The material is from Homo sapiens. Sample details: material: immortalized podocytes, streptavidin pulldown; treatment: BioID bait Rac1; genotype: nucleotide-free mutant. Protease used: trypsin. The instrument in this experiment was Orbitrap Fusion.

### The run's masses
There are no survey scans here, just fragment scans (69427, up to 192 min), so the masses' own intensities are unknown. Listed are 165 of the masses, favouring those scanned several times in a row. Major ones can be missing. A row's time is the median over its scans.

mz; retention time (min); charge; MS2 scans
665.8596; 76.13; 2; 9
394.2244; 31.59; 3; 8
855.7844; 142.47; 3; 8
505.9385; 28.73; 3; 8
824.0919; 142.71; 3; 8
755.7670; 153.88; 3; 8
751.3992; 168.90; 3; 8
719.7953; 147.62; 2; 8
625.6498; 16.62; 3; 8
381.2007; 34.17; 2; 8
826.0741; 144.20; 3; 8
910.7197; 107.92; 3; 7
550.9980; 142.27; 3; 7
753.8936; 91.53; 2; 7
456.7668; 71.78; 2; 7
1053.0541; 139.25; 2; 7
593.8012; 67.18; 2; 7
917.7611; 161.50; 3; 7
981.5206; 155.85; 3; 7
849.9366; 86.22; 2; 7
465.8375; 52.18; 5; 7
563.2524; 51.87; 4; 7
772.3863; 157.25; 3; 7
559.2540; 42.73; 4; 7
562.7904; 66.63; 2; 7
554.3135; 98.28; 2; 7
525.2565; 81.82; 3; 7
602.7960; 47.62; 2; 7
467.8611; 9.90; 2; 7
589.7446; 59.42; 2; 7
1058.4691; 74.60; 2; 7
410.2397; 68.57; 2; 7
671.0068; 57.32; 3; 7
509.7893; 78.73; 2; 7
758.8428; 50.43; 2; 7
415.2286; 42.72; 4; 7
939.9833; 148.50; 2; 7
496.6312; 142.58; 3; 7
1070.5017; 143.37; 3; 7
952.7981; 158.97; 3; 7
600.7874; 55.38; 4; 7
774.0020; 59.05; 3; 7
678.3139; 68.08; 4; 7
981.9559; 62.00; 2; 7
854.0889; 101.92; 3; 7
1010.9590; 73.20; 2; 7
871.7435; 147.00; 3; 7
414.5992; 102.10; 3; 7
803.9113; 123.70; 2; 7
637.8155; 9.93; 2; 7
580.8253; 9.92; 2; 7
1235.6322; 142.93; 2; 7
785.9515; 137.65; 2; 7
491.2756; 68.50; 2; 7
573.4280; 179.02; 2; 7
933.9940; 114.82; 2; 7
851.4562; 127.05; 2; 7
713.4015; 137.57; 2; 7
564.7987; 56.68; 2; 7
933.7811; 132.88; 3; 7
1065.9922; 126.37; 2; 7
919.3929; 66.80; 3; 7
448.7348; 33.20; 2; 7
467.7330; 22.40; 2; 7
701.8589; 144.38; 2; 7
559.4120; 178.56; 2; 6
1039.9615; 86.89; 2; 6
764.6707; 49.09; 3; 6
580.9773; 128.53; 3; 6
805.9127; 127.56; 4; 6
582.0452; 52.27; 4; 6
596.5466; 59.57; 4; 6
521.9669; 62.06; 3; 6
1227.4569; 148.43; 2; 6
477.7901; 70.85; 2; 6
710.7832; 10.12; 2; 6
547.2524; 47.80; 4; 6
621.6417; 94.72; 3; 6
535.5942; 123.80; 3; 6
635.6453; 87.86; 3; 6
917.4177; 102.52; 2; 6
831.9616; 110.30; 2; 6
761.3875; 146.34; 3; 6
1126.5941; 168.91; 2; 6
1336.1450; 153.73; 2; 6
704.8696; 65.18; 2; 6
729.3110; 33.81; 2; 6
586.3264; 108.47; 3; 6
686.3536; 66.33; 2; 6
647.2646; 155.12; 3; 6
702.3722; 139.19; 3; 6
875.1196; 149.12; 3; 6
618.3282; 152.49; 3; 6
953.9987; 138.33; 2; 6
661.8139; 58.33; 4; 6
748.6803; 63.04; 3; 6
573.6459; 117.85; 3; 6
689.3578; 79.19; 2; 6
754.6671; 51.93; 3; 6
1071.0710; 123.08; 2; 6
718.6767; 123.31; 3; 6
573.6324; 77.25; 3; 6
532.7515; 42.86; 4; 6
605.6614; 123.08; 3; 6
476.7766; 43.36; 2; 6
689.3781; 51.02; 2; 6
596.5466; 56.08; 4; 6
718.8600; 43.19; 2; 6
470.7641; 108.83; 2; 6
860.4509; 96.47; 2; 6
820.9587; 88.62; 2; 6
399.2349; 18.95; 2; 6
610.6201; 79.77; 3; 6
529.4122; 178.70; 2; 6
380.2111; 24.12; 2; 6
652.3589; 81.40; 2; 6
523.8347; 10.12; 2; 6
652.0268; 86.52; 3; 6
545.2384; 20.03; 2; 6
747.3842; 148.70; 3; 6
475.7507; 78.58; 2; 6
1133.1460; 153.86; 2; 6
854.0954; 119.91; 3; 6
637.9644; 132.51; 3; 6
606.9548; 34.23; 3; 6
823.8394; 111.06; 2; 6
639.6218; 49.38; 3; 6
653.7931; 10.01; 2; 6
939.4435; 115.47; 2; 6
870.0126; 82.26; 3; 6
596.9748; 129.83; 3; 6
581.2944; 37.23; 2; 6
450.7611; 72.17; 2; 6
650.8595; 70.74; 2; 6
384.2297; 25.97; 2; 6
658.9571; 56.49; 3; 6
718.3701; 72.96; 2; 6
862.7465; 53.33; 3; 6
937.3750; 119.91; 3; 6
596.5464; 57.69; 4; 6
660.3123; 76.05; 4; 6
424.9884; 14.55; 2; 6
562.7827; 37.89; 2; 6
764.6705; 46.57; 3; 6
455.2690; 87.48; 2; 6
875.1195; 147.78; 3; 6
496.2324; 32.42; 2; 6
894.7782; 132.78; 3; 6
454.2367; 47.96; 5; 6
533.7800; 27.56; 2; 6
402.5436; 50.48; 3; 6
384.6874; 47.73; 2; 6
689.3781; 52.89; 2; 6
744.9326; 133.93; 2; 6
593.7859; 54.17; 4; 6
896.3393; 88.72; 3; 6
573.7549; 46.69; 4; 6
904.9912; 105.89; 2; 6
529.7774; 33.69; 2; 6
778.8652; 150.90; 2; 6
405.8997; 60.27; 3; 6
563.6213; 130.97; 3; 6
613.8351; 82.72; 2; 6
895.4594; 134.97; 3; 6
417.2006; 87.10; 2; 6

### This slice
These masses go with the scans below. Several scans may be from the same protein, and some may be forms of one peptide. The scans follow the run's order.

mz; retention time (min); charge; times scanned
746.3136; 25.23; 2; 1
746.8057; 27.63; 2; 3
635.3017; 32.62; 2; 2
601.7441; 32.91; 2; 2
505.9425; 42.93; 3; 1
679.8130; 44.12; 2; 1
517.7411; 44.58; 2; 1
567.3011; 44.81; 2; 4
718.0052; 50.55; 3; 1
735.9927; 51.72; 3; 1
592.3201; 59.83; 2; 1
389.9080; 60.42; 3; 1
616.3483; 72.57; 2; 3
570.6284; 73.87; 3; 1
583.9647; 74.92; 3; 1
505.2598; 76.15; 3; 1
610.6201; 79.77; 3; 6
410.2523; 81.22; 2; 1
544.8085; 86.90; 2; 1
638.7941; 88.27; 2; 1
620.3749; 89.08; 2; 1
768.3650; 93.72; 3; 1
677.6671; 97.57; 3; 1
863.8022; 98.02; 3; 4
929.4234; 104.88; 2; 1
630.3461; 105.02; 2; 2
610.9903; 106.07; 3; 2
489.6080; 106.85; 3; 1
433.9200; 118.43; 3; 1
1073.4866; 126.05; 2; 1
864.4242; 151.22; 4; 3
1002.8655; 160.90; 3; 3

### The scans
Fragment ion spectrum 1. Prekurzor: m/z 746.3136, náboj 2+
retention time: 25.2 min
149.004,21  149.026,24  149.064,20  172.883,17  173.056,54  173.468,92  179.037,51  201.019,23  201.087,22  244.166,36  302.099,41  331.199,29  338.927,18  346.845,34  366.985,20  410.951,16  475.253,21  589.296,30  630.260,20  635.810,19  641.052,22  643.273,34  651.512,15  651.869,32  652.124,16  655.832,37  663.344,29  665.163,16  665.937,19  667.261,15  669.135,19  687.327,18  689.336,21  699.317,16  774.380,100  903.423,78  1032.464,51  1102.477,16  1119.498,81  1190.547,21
Putative IDs:
* GDEASEEGQNGSSPK	high, 99%
Ions assigned:
y2 +PK: 244.17
y3 +S: 331.20
y5 +GS: 475.25
y6 +N: 589.30
y8 +GQ: 774.38
y9 +E: 903.42
y10 +E: 1032.46
y11 +S: 1119.50
y12 +A: 1190.55
b2 +GD: 173.06
b3 +E: 302.10
y11-NH3: 1102.48
EA internal: 201.09

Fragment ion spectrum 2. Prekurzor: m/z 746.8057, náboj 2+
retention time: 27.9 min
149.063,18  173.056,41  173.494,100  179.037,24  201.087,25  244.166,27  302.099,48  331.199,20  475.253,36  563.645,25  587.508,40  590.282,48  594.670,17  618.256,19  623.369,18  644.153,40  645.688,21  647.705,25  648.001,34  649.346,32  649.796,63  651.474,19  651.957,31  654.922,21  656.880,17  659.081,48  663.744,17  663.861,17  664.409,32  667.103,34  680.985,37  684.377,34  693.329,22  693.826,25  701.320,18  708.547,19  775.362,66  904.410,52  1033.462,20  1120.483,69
Relative to scan 1, the neutral mass is about 0.98 Da heavier. The peaks in common include that scan's b2, b3, y2, y3 and y5. Moved by the same mass: scan 1's y6 to 590.28, y8 to 775.36, y9 to 904.41, y11 to 1120.48.
Putative IDs:
* GDEASEEGQN[+0.9840]GSSPK	high, 99%
Ions assigned:
y2 +PK: 244.17
y3 +S: 331.20
y5 +GS: 475.25
y6 +N[+0.9840]: 590.28
y8 +GQ: 775.36
y9 +E: 904.41
y11 +SE: 1120.48
b2 +GD: 173.06
b3 +E: 302.10
y7-NH3: 701.32

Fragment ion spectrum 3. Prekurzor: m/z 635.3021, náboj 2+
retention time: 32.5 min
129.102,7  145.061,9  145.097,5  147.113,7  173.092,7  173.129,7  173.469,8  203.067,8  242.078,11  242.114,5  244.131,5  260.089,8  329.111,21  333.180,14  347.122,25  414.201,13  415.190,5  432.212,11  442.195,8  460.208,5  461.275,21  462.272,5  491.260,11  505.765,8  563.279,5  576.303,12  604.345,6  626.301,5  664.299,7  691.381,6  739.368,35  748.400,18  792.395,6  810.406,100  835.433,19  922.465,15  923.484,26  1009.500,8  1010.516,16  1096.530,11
Putative IDs:
* GSDSIAYDKGEK	high, 99%
Ions assigned:
y1 +K: 147.11
y3 +GE: 333.18
y4 +K: 461.28
y5 +D: 576.30
y6 +Y: 739.37
y7 +A: 810.41
y8 +I: 923.48
y9 +S: 1010.52
y9^2: 505.77
y10^2 +D: 563.28
b2 +GS: 145.06
b3 +D: 260.09
b4 +S: 347.12
b5 +I: 460.21
y1-H2O: 129.10
y7-H2O: 792.40
b3-H2O: 242.08
b4-H2O: 329.11
b5-H2O: 442.20
a5: 432.21
prec-H2O^2: 626.30
SD internal: 203.07
DK internal: 244.13
Likely also present: ATSSSSGSLSATGR (2+, m/z 634.81): b2 173.09, y5 491.26, y6 604.35, y7 691.38, y8 748.40, y9 835.43, y10 922.47, y11 1009.50, y12 1096.53

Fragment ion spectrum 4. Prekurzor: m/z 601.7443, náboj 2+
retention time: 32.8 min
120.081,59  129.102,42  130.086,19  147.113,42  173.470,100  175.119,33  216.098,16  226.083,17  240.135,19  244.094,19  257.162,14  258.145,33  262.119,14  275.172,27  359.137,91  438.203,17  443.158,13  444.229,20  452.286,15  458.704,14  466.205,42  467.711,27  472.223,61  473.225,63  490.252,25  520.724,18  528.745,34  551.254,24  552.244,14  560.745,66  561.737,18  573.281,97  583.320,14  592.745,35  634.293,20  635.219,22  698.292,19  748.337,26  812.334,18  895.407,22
Putative IDs:
* QDFNM[+15.9949]M[+15.9949]EQK	high, 99%
Ions assigned:
y1 +K: 147.11
y2 +Q: 275.17
y4 +M[+15.9949]E: 551.25
y5 +M[+15.9949]: 698.29
y6 +N: 812.33
b2 +QD: 244.09
y1-H2O: 129.10
y1-NH3: 130.09
y2-H2O: 257.16
y2-NH3: 258.15
y5-CH4SO: 634.29
y6-CH4SO: 748.34
y7-CH4SO: 895.41
b2-H2O: 226.08
b5-NH3: 635.22
a2: 216.10
prec-H2O^2: 592.75
immonium F: 120.08

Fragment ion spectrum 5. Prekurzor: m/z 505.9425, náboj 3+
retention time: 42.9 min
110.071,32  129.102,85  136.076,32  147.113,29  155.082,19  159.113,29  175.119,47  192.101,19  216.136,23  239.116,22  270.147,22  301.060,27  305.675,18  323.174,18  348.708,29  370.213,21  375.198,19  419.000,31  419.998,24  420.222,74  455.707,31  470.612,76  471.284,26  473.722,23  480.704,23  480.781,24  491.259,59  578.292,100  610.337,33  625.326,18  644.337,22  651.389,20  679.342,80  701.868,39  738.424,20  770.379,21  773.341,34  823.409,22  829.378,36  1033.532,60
Putative IDs:
* LPGSKPASVTSAASSR	high, 99%
Ions assigned:
y1 +R: 175.12
y4 +ASS: 420.22
y5 +A: 491.26
y6 +S: 578.29
y7 +T: 679.34
y11: 1033.53
y15^2: 701.87
b7: 651.39
b8 +S: 738.42
y14-H2O^2: 644.34
PGSK internal: 370.21

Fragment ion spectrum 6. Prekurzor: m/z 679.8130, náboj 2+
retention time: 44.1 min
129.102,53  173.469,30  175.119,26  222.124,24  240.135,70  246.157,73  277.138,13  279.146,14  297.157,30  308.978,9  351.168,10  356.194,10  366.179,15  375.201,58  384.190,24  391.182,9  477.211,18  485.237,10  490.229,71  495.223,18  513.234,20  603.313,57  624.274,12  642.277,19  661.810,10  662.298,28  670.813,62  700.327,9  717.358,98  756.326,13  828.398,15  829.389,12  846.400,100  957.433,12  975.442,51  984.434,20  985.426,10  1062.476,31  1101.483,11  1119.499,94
Putative IDs:
* [-17.0265]-QKGSEENLDEAR	high, 99%
Ions assigned:
y1 +R: 175.12
y2 +A: 246.16
y3 +E: 375.20
y4 +D: 490.23
y5 +L: 603.31
y6 +N: 717.36
y7 +E: 846.40
y8 +E: 975.44
y9 +S: 1062.48
y10 +G: 1119.50
b2 +[-17.0265]-QK: 240.14
b3 +G: 297.16
b4 +S: 384.19
b5 +E: 513.23
b6 +E: 642.28
b7 +N: 756.33
b9 +LD: 984.43
y6-NH3: 700.33
y8-H2O: 957.43
y10-H2O: 1101.48
b2-H2O: 222.12
b3-H2O: 279.15
b4-H2O: 366.18
b5-H2O: 495.22
a4: 356.19
a5: 485.24
prec-H2O^2: 670.81

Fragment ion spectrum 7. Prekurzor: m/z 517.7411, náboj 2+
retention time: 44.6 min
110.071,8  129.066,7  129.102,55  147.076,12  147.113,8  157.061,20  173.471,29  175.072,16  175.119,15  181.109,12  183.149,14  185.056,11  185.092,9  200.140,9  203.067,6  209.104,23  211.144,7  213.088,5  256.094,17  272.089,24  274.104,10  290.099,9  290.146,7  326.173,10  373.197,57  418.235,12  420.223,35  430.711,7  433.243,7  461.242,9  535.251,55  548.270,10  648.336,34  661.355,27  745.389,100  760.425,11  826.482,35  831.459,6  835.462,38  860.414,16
Putative IDs:
* SSDPLDSGTR	high, 99%
Ions assigned:
y1 +R: 175.12
y4 +SGT: 420.22
y5 +D: 535.25
y6 +L: 648.34
y7 +P: 745.39
y7^2: 373.20
y8 +D: 860.41
y8^2: 430.71
b2 +SS: 175.07
b3 +D: 290.10
b2-H2O: 157.06
b3-H2O: 272.09
a2: 147.08
PL-CO internal: 183.15
SD-H2O internal: 185.06
DP-CO internal: 185.09
SD internal: 203.07
PL internal: 211.14
DP internal: 213.09
DPL internal: 326.17

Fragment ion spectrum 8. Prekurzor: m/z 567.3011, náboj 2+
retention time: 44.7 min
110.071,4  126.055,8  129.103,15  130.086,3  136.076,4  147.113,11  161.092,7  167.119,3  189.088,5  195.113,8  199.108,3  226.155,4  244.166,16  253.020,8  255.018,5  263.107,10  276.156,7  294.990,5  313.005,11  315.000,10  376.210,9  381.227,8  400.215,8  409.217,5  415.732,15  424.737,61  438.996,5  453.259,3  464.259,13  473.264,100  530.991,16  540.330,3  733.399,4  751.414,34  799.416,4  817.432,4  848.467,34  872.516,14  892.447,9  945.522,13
Putative IDs:
* TSPPPTTAPHK	fairly high, 95%
Ions assigned:
y1 +K: 147.11
y3 +PH: 381.23
y7: 751.41
y7^2: 376.21
y8 +P: 848.47
y8^2: 424.74
y9 +P: 945.52
y9^2: 473.26
b2 +TS: 189.09
y1-H2O: 129.10
y1-NH3: 130.09
y7-H2O: 733.40
y8-H2O^2: 415.73
y9-H2O^2: 464.26
a2: 161.09
PP-CO internal: 167.12
PP internal: 195.11
PT internal: 199.11
immonium H: 110.07

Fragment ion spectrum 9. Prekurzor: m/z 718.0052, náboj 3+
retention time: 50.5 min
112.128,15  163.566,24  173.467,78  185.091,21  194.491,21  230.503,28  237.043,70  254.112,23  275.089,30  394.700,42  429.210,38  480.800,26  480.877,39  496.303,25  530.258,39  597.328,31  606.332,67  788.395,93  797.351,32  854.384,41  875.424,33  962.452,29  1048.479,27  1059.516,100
Putative IDs:
* AGGGGAGGPGASGPAAPSSPSSPSSAR	low, 60%
Ions assigned:
y8: 788.40
y8^2: 394.70
y9 +S: 875.42
y10 +S: 962.45
y11 +P: 1059.52
y11^2: 530.26
b12: 797.35
b13 +G: 854.38
y9-H2O^2: 429.21
PS internal: 185.09

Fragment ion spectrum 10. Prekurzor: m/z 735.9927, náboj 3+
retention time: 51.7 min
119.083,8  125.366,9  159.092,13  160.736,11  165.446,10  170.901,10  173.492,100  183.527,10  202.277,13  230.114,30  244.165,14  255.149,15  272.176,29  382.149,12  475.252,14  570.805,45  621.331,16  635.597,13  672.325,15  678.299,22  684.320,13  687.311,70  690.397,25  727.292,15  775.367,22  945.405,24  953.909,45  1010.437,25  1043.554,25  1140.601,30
Relative to scan 2, this peptide measures about 713.36 Da heavier. The peaks in common include scan 2's y2, y5 and y8.
Putative IDs:
* WLNSGRGDEASEEGQN[+0.9840]GSSPK	fairly high, 85%
Ions assigned:
y2 +PK: 244.17
y5 +GSS: 475.25
y8 +GQN[+0.9840]: 775.37
y19^2: 953.91
y20^2 +L: 1010.44
y19-NH3^2: 945.41
a2: 272.18
immonium W: 159.09

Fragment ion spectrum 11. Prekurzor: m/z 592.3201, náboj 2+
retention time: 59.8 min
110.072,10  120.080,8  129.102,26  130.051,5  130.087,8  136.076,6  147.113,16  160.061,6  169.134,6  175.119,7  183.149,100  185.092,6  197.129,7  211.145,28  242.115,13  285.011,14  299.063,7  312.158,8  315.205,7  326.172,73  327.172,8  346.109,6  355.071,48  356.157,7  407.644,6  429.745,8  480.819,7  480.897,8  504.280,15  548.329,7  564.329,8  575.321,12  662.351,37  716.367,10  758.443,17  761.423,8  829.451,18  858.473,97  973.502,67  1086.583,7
Putative IDs:
* PIDPVSAGASAAK	high, 99%
Ions assigned:
y1 +K: 147.11
y6: 504.28
y7 +A: 575.32
y8 +S: 662.35
y9 +V: 761.42
y10 +P: 858.47
y10^2: 429.75
y11 +D: 973.50
y12 +I: 1086.58
b2 +PI: 211.15
b3 +D: 326.17
y1-H2O: 129.10
y1-NH3: 130.09
a2: 183.15
PV-CO internal: 169.13
PV internal: 197.13
DPV internal: 312.16

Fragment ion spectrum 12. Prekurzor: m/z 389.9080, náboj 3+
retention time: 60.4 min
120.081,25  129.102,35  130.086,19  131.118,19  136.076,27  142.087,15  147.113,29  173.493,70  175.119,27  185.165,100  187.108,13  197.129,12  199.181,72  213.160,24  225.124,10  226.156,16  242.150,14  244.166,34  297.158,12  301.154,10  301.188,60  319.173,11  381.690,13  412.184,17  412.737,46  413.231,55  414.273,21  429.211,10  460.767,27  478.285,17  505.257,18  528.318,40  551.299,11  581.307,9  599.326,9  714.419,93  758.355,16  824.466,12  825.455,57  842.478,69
Putative IDs:
* VLIQK[+58.0055]NLGPK	medium, 75%
Ions assigned:
y1 +K: 147.11
y2 +P: 244.17
y3 +G: 301.19
y4 +L: 414.27
y5 +N: 528.32
y6 +K[+58.0055]: 714.42
y7 +Q: 842.48
y8^2 +I: 478.29
b2 +VL: 213.16
y1-H2O: 129.10
y1-NH3: 130.09
y2-H2O: 226.16
y7-NH3: 825.46
y7-NH3^2: 413.23
a2: 185.17
IQ internal: 242.15
K[+58.0055]N internal: 301.15
QK[+58.0055]N internal: 429.21

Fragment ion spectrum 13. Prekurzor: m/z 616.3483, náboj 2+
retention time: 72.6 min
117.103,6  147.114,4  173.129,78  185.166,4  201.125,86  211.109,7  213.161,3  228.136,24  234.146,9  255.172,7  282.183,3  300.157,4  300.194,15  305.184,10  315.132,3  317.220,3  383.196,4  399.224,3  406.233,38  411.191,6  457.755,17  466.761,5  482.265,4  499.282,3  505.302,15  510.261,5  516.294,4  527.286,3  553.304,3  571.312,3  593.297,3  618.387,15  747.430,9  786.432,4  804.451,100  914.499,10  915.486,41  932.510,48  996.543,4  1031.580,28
Putative IDs:
* SLVQGELVTASK	high, 99%
Ions assigned:
y1 +K: 147.11
y2 +S: 234.15
y3 +A: 305.18
y4 +T: 406.23
y5 +V: 505.30
y6 +L: 618.39
y7 +E: 747.43
y8 +G: 804.45
y9 +Q: 932.51
y9^2: 466.76
y10 +V: 1031.58
y10^2: 516.29
b2 +SL: 201.13
b3 +V: 300.19
y9-H2O: 914.50
y9-NH3: 915.49
y9-H2O^2: 457.76
b3-H2O: 282.18
a2: 173.13
LV-CO internal: 185.17
LV internal: 213.16
VQ internal: 228.14
GEL internal: 300.16
QGE internal: 315.13
GELV internal: 399.22

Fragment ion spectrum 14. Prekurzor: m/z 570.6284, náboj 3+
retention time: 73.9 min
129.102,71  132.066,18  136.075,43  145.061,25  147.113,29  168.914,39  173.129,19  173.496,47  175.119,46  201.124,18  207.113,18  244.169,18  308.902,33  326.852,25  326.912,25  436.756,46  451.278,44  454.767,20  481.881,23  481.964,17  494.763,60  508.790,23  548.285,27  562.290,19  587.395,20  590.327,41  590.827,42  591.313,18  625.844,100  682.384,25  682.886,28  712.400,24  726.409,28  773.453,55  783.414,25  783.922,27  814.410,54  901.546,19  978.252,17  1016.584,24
Relative to scan 3, this peptide measures about 440.27 Da heavier. Recurring here: scan 3's b2. Shifted by that mass, divided by the ion's charge: scan 3's y1 to 587.40 (y4 here), y3 to 773.45 (y6 here), y4 to 901.55 (y7 here), y5 to 1016.58 (y8 here), y10^2 to 783.41 (y13^2 here).
Putative IDs:
* GSDSIAYDKGEK[+58.0055]LLR	medium, 70%
Ions assigned:
y1 +R: 175.12
y4 +K[+58.0055]LL: 587.40
y6 +GE: 773.45
y7 +K: 901.55
y7^2: 451.28
y8 +D: 1016.58
y8^2: 508.79
y9^2 +Y: 590.33
y10^2 +A: 625.84
y11^2 +I: 682.38
y13^2 +DS: 783.41
b2 +GS: 145.06
immonium Y: 136.08
y9^2 iso1: 590.83
y11^2 iso1: 682.89
y13^2 iso1: 783.92

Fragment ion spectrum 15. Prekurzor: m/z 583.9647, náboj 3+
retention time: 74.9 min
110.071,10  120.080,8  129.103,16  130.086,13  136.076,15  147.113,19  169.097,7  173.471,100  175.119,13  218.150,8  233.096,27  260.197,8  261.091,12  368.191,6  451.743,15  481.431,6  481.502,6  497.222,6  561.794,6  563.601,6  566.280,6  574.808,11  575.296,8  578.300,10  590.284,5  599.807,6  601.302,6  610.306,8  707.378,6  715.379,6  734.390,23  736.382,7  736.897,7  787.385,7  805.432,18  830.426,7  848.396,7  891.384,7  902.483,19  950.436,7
Putative IDs:
* C[+58.0055]VVHIHTPAGAAVSAMK	fairly high, 90%
Ions assigned:
y1 +K: 147.11
y8: 734.39
y9 +A: 805.43
y10 +P: 902.48
y10^2: 451.74
b2 +C[+58.0055]V: 261.09
b4 +VH: 497.22
b5 +I: 610.31
b7 +HT: 848.40
y1-H2O: 129.10
y1-NH3: 130.09
y12-H2O^2: 561.79
y15-NH3^2: 736.90
a2: 233.10
prec-NH3^3: 578.30
PA internal: 169.10
immonium H: 110.07

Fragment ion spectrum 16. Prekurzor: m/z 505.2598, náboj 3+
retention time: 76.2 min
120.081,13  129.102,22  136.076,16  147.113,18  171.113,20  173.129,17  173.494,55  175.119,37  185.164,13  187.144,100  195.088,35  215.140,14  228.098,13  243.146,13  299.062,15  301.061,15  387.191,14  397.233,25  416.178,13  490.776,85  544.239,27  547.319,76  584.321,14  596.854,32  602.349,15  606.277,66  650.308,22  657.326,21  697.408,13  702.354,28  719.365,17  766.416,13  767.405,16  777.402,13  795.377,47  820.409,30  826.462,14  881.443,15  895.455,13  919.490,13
Putative IDs:
* TLGHWVTISDQEK	high, 99%
Ions assigned:
y1 +K: 147.11
y5: 606.28
y6 +I: 719.37
y7 +T: 820.41
y8 +V: 919.49
y11^2 +GHW: 650.31
b2 +TL: 215.14
y1-H2O: 129.10
y3-NH3: 387.19
b7-H2O: 777.40
a2: 187.14

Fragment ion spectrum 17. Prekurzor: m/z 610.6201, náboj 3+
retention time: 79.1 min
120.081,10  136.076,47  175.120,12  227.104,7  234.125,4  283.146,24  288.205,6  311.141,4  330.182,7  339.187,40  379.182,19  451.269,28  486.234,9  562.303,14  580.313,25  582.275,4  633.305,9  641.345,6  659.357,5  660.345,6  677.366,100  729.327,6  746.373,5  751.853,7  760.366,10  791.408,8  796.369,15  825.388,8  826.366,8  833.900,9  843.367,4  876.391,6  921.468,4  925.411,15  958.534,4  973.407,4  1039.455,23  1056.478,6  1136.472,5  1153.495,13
Putative IDs:
* YFDRVDENNPEYLR	high, 99%
Ions assigned:
y1 +R: 175.12
y2 +L: 288.21
y3 +Y: 451.27
y4 +E: 580.31
y5 +P: 677.37
y5^2: 339.19
y6 +N: 791.41
y12^2: 760.37
y13^2 +F: 833.90
b2 +YF: 311.14
b4 +DR: 582.28
b6 +VD: 796.37
b7 +E: 925.41
b8 +N: 1039.46
b9 +N: 1153.50
y4-H2O: 562.30
y5-H2O: 659.36
y5-NH3: 660.35
y5-H2O^2: 330.18
y12-NH3^2: 751.85
y13-NH3^2: 825.39
b9-NH3: 1136.47
a2: 283.15
PE internal: 227.10
DRVD internal: 486.23
immonium F: 120.08
immonium Y: 136.08

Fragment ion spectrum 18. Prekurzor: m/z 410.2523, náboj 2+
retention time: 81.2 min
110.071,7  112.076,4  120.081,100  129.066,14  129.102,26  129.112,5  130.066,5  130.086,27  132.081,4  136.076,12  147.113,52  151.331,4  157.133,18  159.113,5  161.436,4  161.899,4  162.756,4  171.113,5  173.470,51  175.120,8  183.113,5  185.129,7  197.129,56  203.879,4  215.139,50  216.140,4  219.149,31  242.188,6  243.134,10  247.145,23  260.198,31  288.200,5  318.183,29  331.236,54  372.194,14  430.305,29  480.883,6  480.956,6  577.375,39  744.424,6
Putative IDs:
* EIFVAIK	high, 99%
Ions assigned:
y1 +K: 147.11
y2 +I: 260.20
y3 +A: 331.24
y4 +V: 430.31
y5 +F: 577.38
b2 +EI: 243.13
y1-H2O: 129.10
y1-NH3: 130.09
y2-H2O: 242.19
b3-H2O: 372.19
a2: 215.14
AI-CO internal: 157.13
VA internal: 171.11
AI internal: 185.13
FV-CO internal: 219.15
FV internal: 247.15
FVA internal: 318.18
immonium F: 120.08

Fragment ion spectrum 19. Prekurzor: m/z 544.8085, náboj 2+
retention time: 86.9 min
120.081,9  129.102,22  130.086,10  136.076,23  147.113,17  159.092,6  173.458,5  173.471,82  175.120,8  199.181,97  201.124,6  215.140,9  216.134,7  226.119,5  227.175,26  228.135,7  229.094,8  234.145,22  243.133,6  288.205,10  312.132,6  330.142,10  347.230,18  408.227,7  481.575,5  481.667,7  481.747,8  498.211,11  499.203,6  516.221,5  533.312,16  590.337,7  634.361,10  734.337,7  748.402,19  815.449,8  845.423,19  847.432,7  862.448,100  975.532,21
Putative IDs:
* LLNNTWLSK	high, 99%
Ions assigned:
y1 +K: 147.11
y2 +S: 234.15
y3 +L: 347.23
y4 +W: 533.31
y5 +T: 634.36
y6 +N: 748.40
y7 +N: 862.45
y8 +L: 975.53
b2 +LL: 227.18
y1-H2O: 129.10
y1-NH3: 130.09
y2-H2O: 216.13
y7-NH3: 845.42
a2: 199.18
LS internal: 201.12
LN internal: 228.14
NN internal: 229.09
NNT-H2O internal: 312.13
NNT internal: 330.14
NNTW internal: 516.22
immonium W: 159.09

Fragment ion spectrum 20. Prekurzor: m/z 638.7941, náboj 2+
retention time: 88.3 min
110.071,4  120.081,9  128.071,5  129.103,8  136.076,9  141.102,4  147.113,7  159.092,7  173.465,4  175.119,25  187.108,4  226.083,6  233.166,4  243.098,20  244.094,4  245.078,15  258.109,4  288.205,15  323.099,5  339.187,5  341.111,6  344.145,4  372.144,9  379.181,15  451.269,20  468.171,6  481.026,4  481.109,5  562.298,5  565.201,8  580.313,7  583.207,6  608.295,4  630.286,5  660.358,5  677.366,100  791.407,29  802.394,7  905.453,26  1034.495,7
Compared with scan 17, the neutral mass is about 553.26 Da lighter. The peaks in common include scan 17's y1, y2, y3, y4, y5, y5^2 and y6. Shifted by that mass: scan 17's b6 to 243.10 (b2 here), b7 to 372.14 (b3 here).
Putative IDs:
* [+27.9949]-VDENNPEYLR	fairly high, 85%
Ions assigned:
y1 +R: 175.12
y2 +L: 288.21
y3 +Y: 451.27
y4 +E: 580.31
y5 +P: 677.37
y5^2: 339.19
y6 +N: 791.41
y7 +N: 905.45
y8 +E: 1034.50
b1 +[+27.9949]-V: 128.07
b2 +D: 243.10
b3 +E: 372.14
y4-H2O: 562.30
b4-H2O: 468.17
b5-NH3: 583.21
a3: 344.15
prec-NH3^2: 630.29
EN-H2O internal: 226.08
EN internal: 244.09
DE internal: 245.08
immonium Y: 136.08

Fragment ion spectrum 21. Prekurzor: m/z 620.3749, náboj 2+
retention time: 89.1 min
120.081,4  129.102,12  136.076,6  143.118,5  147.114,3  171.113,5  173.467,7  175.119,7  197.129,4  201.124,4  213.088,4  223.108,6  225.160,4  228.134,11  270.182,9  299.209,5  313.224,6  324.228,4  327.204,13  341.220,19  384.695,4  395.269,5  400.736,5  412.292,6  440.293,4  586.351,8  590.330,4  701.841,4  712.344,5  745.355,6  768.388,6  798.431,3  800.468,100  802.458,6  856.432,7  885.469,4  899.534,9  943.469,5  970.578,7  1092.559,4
Putative IDs:
* IGVAVPLSGTVAR	high, 99%
Ions assigned:
y1 +R: 175.12
y6: 590.33
y8 +PL: 800.47
y8^2: 400.74
y9 +V: 899.53
y10 +A: 970.58
b2 +IG: 171.11
b3 +V: 270.18
b4 +A: 341.22
b5 +V: 440.29
a2: 143.12
a4: 313.22
a5: 412.29
VP internal: 197.13
LS internal: 201.12
GVA internal: 228.13
GVAV internal: 327.20

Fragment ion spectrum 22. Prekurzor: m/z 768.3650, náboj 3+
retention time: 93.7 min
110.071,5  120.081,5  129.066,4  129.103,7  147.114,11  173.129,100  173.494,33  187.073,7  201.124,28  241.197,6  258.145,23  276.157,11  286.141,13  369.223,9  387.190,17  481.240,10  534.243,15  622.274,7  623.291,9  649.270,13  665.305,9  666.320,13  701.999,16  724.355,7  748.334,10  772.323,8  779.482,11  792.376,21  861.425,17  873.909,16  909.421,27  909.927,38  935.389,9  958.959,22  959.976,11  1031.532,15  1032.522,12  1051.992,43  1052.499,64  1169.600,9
Putative IDs:
* SLGEVAYHDYHGILVDEEEK	high, 99%
Ions assigned:
y1 +K: 147.11
y2 +E: 276.16
y4 +EE: 534.24
y5 +D: 649.27
y6 +V: 748.33
y7 +L: 861.43
y9 +GI: 1031.53
y13^2: 792.38
y14^2 +Y: 873.91
y15^2 +A: 909.42
y16^2 +V: 958.96
y18^2 +GE: 1051.99
b2 +SL: 201.12
b3 +G: 258.15
b4 +E: 387.19
b12^2: 665.31
y1-H2O: 129.10
a2: 173.13
GE internal: 187.07
GEV internal: 286.14
immonium H: 110.07
y15^2 iso1: 909.93
y18^2 iso1: 1052.50

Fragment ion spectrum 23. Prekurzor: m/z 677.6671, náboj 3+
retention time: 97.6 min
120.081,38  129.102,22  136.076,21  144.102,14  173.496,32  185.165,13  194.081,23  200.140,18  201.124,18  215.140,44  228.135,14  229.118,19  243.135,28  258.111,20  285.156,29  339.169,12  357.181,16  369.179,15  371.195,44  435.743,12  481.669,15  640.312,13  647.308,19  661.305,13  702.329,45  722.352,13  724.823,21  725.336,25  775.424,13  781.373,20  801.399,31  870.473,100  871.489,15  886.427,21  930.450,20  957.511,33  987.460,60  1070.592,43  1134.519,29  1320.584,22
Putative IDs:
* IEQVIGAGEFGEVC[+58.0055]SGHLK	high, 99%
Ions assigned:
y6: 702.33
y7 +V: 801.40
y8 +E: 930.45
y9 +G: 987.46
y10 +F: 1134.52
y12 +GE: 1320.58
y14^2 +GA: 724.82
y15^2 +I: 781.37
b2 +IE: 243.14
b3 +Q: 371.20
y1-H2O: 129.10
y17-NH3^2: 886.43
a2: 215.14
QV-CO internal: 200.14
EV-CO internal: 201.12
QV internal: 228.14
EV internal: 229.12
EQ internal: 258.11
EQV-H2O internal: 339.17
EQV internal: 357.18
immonium F: 120.08

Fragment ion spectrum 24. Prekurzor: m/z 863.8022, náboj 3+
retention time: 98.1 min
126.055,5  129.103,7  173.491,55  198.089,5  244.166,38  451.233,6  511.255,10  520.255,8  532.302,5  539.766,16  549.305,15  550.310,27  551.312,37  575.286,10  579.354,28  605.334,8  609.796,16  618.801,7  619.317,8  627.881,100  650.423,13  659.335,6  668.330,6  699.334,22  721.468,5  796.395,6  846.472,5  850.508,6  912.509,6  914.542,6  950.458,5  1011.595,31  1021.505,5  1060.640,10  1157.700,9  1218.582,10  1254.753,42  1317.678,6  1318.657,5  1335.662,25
Putative IDs:
* KPASDEAPPGAGASVPPPLEAPPLVPK	high, 99%
Ions assigned:
y2 +PK: 244.17
y6: 650.42
y7 +A: 721.47
y8 +E: 850.51
y10 +PL: 1060.64
y11 +P: 1157.70
y11^2: 579.35
y12 +P: 1254.75
y12^2: 627.88
b7: 699.33
b8 +P: 796.40
b10 +PG: 950.46
b11 +A: 1021.51
b11^2: 511.26
b12^2 +G: 539.77
b13^2 +A: 575.29
b14^2 +S: 618.80
b15 +V: 1335.66
b15^2: 668.33
y1-H2O: 129.10
b14-H2O: 1218.58
b14-H2O^2: 609.80
b15-NH3: 1318.66
b15-H2O^2: 659.34
PPGAGA internal: 451.23
PPPLEA internal: 605.33

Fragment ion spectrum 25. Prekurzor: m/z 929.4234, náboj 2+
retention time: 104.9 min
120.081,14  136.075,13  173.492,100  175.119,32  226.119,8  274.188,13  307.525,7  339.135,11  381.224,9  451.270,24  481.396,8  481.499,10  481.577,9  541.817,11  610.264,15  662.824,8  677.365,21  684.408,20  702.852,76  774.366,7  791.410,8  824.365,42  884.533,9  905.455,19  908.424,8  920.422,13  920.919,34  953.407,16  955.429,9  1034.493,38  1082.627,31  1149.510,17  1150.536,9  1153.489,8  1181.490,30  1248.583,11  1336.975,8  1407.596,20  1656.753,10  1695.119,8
Relative to scan 17, this peptide measures about 27.99 Da heavier. Shared peaks include that scan's y1, y3, y5 and y6. Moved by the same mass: that scan's b2 to 339.14, b4 to 610.26, b6 to 824.37, b7 to 953.41, b9 to 1181.49.
Putative IDs:
* [+27.9949]-YFDRVDENNPEYLR	medium, 80%
Ions assigned:
y1 +R: 175.12
y3 +YL: 451.27
y5 +PE: 677.37
y6 +N: 791.41
y7 +N: 905.46
y8 +E: 1034.49
y9 +D: 1149.51
y10 +V: 1248.58
y11^2 +R: 702.85
b2 +[+27.9949]-YF: 339.14
b4 +DR: 610.26
b6 +VD: 824.37
b7 +E: 953.41
b9 +NN: 1181.49
b11 +PE: 1407.60
prec-H2O^2: 920.42
prec-NH3^2: 920.92
immonium F: 120.08
immonium Y: 136.08

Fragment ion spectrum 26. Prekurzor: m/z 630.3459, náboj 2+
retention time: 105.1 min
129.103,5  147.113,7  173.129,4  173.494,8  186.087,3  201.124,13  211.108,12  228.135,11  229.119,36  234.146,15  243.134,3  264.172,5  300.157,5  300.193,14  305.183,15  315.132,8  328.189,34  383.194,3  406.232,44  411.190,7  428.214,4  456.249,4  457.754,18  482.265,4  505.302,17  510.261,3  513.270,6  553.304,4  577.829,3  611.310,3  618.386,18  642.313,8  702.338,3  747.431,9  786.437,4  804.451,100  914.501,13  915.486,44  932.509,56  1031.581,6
Relative to scan 13, this peptide measures about 28.00 Da heavier. Recurring here: that scan's y3, y4, y5, y6, y7, y8, y9 and y10. Shifted by that mass: scan 13's b2 to 229.12, b3 to 328.19.
Putative IDs:
* [+27.9949]-SLVQGELVTASK	fairly high, 85%
* S[+27.9949]LVQGELVTASK	very low, 5%
Too few site-determining ions to place the modification firmly.
Ions assigned (top candidate):
y1 +K: 147.11
y2 +S: 234.15
y3 +A: 305.18
y4 +T: 406.23
y5 +V: 505.30
y6 +L: 618.39
y7 +E: 747.43
y8 +G: 804.45
y9 +Q: 932.51
y10 +V: 1031.58
b2 +[+27.9949]-SL: 229.12
b3 +V: 328.19
b4 +Q: 456.25
b5 +G: 513.27
b6 +E: 642.31
y1-H2O: 129.10
y8-H2O: 786.44
y9-H2O: 914.50
y9-NH3: 915.49
y9-H2O^2: 457.75
b2-H2O: 211.11
a2: 201.12
a3: 300.19
QG internal: 186.09
VQ internal: 228.14
EL internal: 243.13
GEL internal: 300.16
QGE internal: 315.13
QGEL internal: 428.21

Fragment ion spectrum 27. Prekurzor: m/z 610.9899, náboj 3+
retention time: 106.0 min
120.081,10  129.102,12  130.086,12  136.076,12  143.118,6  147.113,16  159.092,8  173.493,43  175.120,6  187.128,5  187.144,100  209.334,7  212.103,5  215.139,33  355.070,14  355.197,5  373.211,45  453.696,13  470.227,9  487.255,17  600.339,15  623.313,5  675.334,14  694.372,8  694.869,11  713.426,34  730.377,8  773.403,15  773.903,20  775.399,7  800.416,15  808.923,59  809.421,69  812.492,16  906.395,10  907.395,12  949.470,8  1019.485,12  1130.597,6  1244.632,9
Putative IDs:
* TLASAGGPDNLVLLNPEK + a sodium ion in place of a proton (+21.982 Da) (site open)	fairly high, 90%
Ions assigned:
y1 +K: 147.11
y4 +NPE: 487.26
y5 +L: 600.34
y6 +L: 713.43
y7 +V: 812.49
y13^2: 694.37
y15^2 +SA: 773.40
y16^2 +A: 808.92
b2 +TL: 215.14
b4 +AS: 373.21
b10: 906.40
b11 +L: 1019.49
y1-H2O: 129.10
y1-NH3: 130.09
y4-NH3: 470.23
y16-NH3^2: 800.42
b4-H2O: 355.20
a2: 187.14
NP internal: 212.10
y13^2 iso1: 694.87
y15^2 iso1: 773.90
y16^2 iso1: 809.42

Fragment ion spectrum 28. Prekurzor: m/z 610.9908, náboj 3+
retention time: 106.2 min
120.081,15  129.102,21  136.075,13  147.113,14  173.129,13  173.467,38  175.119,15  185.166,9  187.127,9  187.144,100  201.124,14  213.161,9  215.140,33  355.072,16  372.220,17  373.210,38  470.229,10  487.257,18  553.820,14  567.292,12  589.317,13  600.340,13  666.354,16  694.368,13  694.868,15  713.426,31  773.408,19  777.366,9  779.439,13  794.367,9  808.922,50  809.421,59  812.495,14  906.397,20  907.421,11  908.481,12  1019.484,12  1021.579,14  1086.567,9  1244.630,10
Same precursor as scan 27 and at about the same time. Shared peaks include that scan's y1, y4, y5, y6, y7, y13^2, y15^2 and y16^2.
Putative IDs:
* TLASAGGPDNLVLLNPEK plus a sodium ion in place of a proton (+21.982 Da), site not determined	fairly high, 90%
Ions assigned:
y1 +K: 147.11
y4 +NPE: 487.26
y5 +L: 600.34
y6 +L: 713.43
y7 +V: 812.50
y13^2: 694.37
y15^2 +SA: 773.41
y16^2 +A: 808.92
b2 +TL: 215.14
b4 +AS: 373.21
b10: 906.40
b11 +L: 1019.48
y1-H2O: 129.10
y4-NH3: 470.23
a2: 187.14
LV-CO internal: 185.17
LV internal: 213.16
y13^2 iso1: 694.87
y16^2 iso1: 809.42

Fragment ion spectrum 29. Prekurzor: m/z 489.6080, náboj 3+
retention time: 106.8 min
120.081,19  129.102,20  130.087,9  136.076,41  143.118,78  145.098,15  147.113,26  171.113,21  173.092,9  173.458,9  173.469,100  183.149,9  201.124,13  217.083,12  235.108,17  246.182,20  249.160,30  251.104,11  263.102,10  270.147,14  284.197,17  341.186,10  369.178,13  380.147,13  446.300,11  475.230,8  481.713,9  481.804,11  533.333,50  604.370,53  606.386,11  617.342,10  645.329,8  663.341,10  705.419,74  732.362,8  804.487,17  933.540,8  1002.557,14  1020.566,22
Putative IDs:
* GLLYSEVTASSLVK	high, 99%
Ions assigned:
y1 +K: 147.11
y2 +V: 246.18
y4 +SL: 446.30
y5 +S: 533.33
y6 +A: 604.37
y7 +T: 705.42
y8 +V: 804.49
y9 +E: 933.54
y10 +S: 1020.57
b2 +GL: 171.11
b3 +L: 284.20
b6 +YSE: 663.34
y1-H2O: 129.10
y1-NH3: 130.09
y10-H2O: 1002.56
b6-H2O: 645.33
a2: 143.12
TA-CO internal: 145.10
TA internal: 173.09
VT internal: 201.12
SE internal: 217.08
YS internal: 251.10
YSE internal: 380.15
immonium Y: 136.08

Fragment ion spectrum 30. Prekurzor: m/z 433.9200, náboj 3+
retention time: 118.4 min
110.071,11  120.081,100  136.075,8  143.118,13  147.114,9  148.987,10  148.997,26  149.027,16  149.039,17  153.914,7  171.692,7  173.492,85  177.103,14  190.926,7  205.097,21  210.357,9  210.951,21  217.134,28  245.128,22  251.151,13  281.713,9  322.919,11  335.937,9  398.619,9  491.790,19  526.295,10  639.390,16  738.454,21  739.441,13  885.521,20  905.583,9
Putative IDs:
* FGLPFVLHLEK	high, 99%
Ions assigned:
y1 +K: 147.11
y4 +HLE: 526.30
y5 +L: 639.39
y6 +V: 738.45
y7 +F: 885.52
y8^2 +P: 491.79
b2 +FG: 205.10
a2: 177.10
PF-CO internal: 217.13
PF internal: 245.13
LH internal: 251.15
immonium H: 110.07
immonium F: 120.08

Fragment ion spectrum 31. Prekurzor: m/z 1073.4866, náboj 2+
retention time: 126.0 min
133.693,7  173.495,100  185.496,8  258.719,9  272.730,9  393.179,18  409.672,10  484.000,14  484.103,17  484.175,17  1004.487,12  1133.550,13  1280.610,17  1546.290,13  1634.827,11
Putative IDs:
* TYQVC[+58.0055]NVFESSQNNWLR	fairly high, 90%
Ions assigned:
y8: 1004.49
y9 +E: 1133.55
y10 +F: 1280.61
b3 +TYQ: 393.18

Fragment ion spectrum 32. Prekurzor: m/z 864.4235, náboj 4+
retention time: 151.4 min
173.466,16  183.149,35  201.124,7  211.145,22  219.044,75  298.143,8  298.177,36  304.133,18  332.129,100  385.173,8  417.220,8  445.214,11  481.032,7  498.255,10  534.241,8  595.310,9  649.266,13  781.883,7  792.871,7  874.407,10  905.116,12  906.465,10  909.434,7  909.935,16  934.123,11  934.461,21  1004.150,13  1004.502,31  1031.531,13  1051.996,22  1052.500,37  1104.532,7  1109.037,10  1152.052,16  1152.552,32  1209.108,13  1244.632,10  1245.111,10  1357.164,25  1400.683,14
Relative to scan 22, the neutral mass is about 1151.59 Da heavier. Recurring here: scan 22's y4, y5, y9, y15^2 and y18^2.
Putative IDs:
* C[+58.0055]GLLPISPEALSLGEVAYHDYHGILVDEEEK	fairly high, 90%
Ions assigned:
y4: 534.24
y5 +D: 649.27
y9: 1031.53
y15^2: 909.43
y18^2 +GEV: 1052.00
y20^2 +SL: 1152.05
y24^2: 1357.16
y24^3: 905.12
y25^2 +S: 1400.68
y25^3: 934.12
y27^3 +PI: 1004.15
b2 +C[+58.0055]G: 219.04
b3 +L: 332.13
b4 +L: 445.21
a3: 304.13
a4: 417.22
LP-CO internal: 183.15
IS internal: 201.12
LP internal: 211.15
PEA internal: 298.14
PIS internal: 298.18
SPEA internal: 385.17
PISPEA internal: 595.31
y25^3 iso1: 934.46
y18^2 iso1: 1052.50
y20^2 iso1: 1152.55

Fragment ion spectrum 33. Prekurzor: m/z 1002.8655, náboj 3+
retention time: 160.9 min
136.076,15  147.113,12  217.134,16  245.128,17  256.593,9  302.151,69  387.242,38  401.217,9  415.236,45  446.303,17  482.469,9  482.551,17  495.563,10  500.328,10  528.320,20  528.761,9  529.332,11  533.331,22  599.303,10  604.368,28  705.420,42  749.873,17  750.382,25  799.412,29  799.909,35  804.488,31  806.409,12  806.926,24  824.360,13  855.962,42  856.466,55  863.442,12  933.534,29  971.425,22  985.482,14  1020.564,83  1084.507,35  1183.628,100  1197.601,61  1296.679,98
Compared with scan 29, the neutral mass is about 1539.77 Da heavier. Shared peaks include that scan's y1, y4, y5, y6, y7, y8, y9 and y10.
Putative IDs:
* VNSEQEHFLIVPFGLLYSEVTASSLVK	high, 99%
Ions assigned:
y1 +K: 147.11
y4 +SLV: 446.30
y5 +S: 533.33
y6 +A: 604.37
y7 +T: 705.42
y8 +V: 804.49
y9 +E: 933.53
y10 +S: 1020.56
y11 +Y: 1183.63
b7: 824.36
b8 +F: 971.43
b9 +L: 1084.51
b10 +I: 1197.60
b10^2: 599.30
b11 +V: 1296.68
b14^2 +PFG: 799.41
b15^2 +L: 855.96
PF-CO internal: 217.13
PF internal: 245.13
PFG internal: 302.15
PFGL internal: 415.24
PFGLL internal: 528.32
immonium Y: 136.08
b14^2 iso1: 799.91
b15^2 iso1: 856.47

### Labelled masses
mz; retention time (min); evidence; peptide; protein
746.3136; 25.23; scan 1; GDEASEEGQNGSSPK; ADD1
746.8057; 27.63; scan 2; GDEASEEGQN[+0.9840]GSSPK; ADD1
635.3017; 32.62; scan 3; GSDSIAYDKGEK; ADD1
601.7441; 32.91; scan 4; QDFNM[+15.9949]M[+15.9949]EQK; ADD1
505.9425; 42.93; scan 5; LPGSKPASVTSAASSR; USP31
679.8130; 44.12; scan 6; [-17.0265]-QKGSEENLDEAR; ADD1
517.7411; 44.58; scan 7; SSDPLDSGTR; SYNJ2
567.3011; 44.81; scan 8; TSPPPTTAPHK; ADD1
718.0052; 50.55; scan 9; AGGGGAGGPGASGPAAPSSPSSPSSAR (uncertain); USP31, if the peptide is right
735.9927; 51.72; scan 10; WLNSGRGDEASEEGQN[+0.9840]GSSPK; ADD1
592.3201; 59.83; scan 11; PIDPVSAGASAAK; SYNJ2
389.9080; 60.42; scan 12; VLIQK[+58.0055]NLGPK (uncertain); ADD1, if the peptide is right
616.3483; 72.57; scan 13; SLVQGELVTASK; ADD1
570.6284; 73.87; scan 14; GSDSIAYDKGEK[+58.0055]LLR (uncertain); ADD1, if the peptide is right
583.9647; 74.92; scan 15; C[+58.0055]VVHIHTPAGAAVSAMK; ADD1
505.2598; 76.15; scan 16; TLGHWVTISDQEK; SYNJ2
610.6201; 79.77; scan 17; YFDRVDENNPEYLR; ADD1
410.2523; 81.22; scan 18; EIFVAIK; EPHB2
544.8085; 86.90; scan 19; LLNNTWLSK; SYNJ2
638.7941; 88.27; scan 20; [+27.9949]-VDENNPEYLR; ADD1
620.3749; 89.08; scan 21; IGVAVPLSGTVAR; USP31
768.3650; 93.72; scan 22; SLGEVAYHDYHGILVDEEEK; ADD1
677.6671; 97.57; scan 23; IEQVIGAGEFGEVC[+58.0055]SGHLK; EPHB2
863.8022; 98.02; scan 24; KPASDEAPPGAGASVPPPLEAPPLVPK; SYNJ2
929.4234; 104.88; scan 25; [+27.9949]-YFDRVDENNPEYLR (uncertain); ADD1, if the peptide is right
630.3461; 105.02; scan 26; [+27.9949]-SLVQGELVTASK (site uncertain); ADD1
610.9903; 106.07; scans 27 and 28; TLASAGGPDNLVLLNPEK, carrying a sodium ion in place of a proton (+21.982 Da) at an undetermined site; ADD1
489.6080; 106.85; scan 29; GLLYSEVTASSLVK; ADD1
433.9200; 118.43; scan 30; FGLPFVLHLEK; USP31
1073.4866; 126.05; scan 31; TYQVC[+58.0055]NVFESSQNNWLR; EPHB2
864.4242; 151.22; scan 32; C[+58.0055]GLLPISPEALSLGEVAYHDYHGILVDEEEK; ADD1
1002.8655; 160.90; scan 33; VNSEQEHFLIVPFGLLYSEVTASSLVK; ADD1

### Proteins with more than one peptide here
- Scans 1, 2, 3, 4, 6, 8, 10, 13, 15, 17, 20, 22, 26, 27, 28, 29, 32 and 33: 15 peptides of Alpha-adducin (ADD1, P35611). These scans cover residues 11-21, 24-37, 47-55, 132-143, 173-199, 236-283, 331-348, 447-467, 532-543 and 583-594 of its 737 residues. Scans 12, 14 and 25 may belong here too.
- Scans 5, 21 and 30: 3 peptides of Ubiquitin carboxyl-terminal hydrolase 31 (USP31, Q70CQ4). These scans cover residues 336-348, 473-483 and 793-808 of its 1352 residues. Scan 9 may belong here too.
- Scans 7, 11, 16, 19 and 24: 5 peptides of Synaptojanin-2 (SYNJ2, O15056). These scans cover residues 1305-1331, 1424-1442, 1448-1460 and 1471-1483 of its 1496 residues.
- Scans 18, 23 and 31: 3 peptides of Ephrin type-B receptor 2 (EPHB2, P29323). These scans cover residues 58-74, 623-641 and 647-653 of its 1055 residues.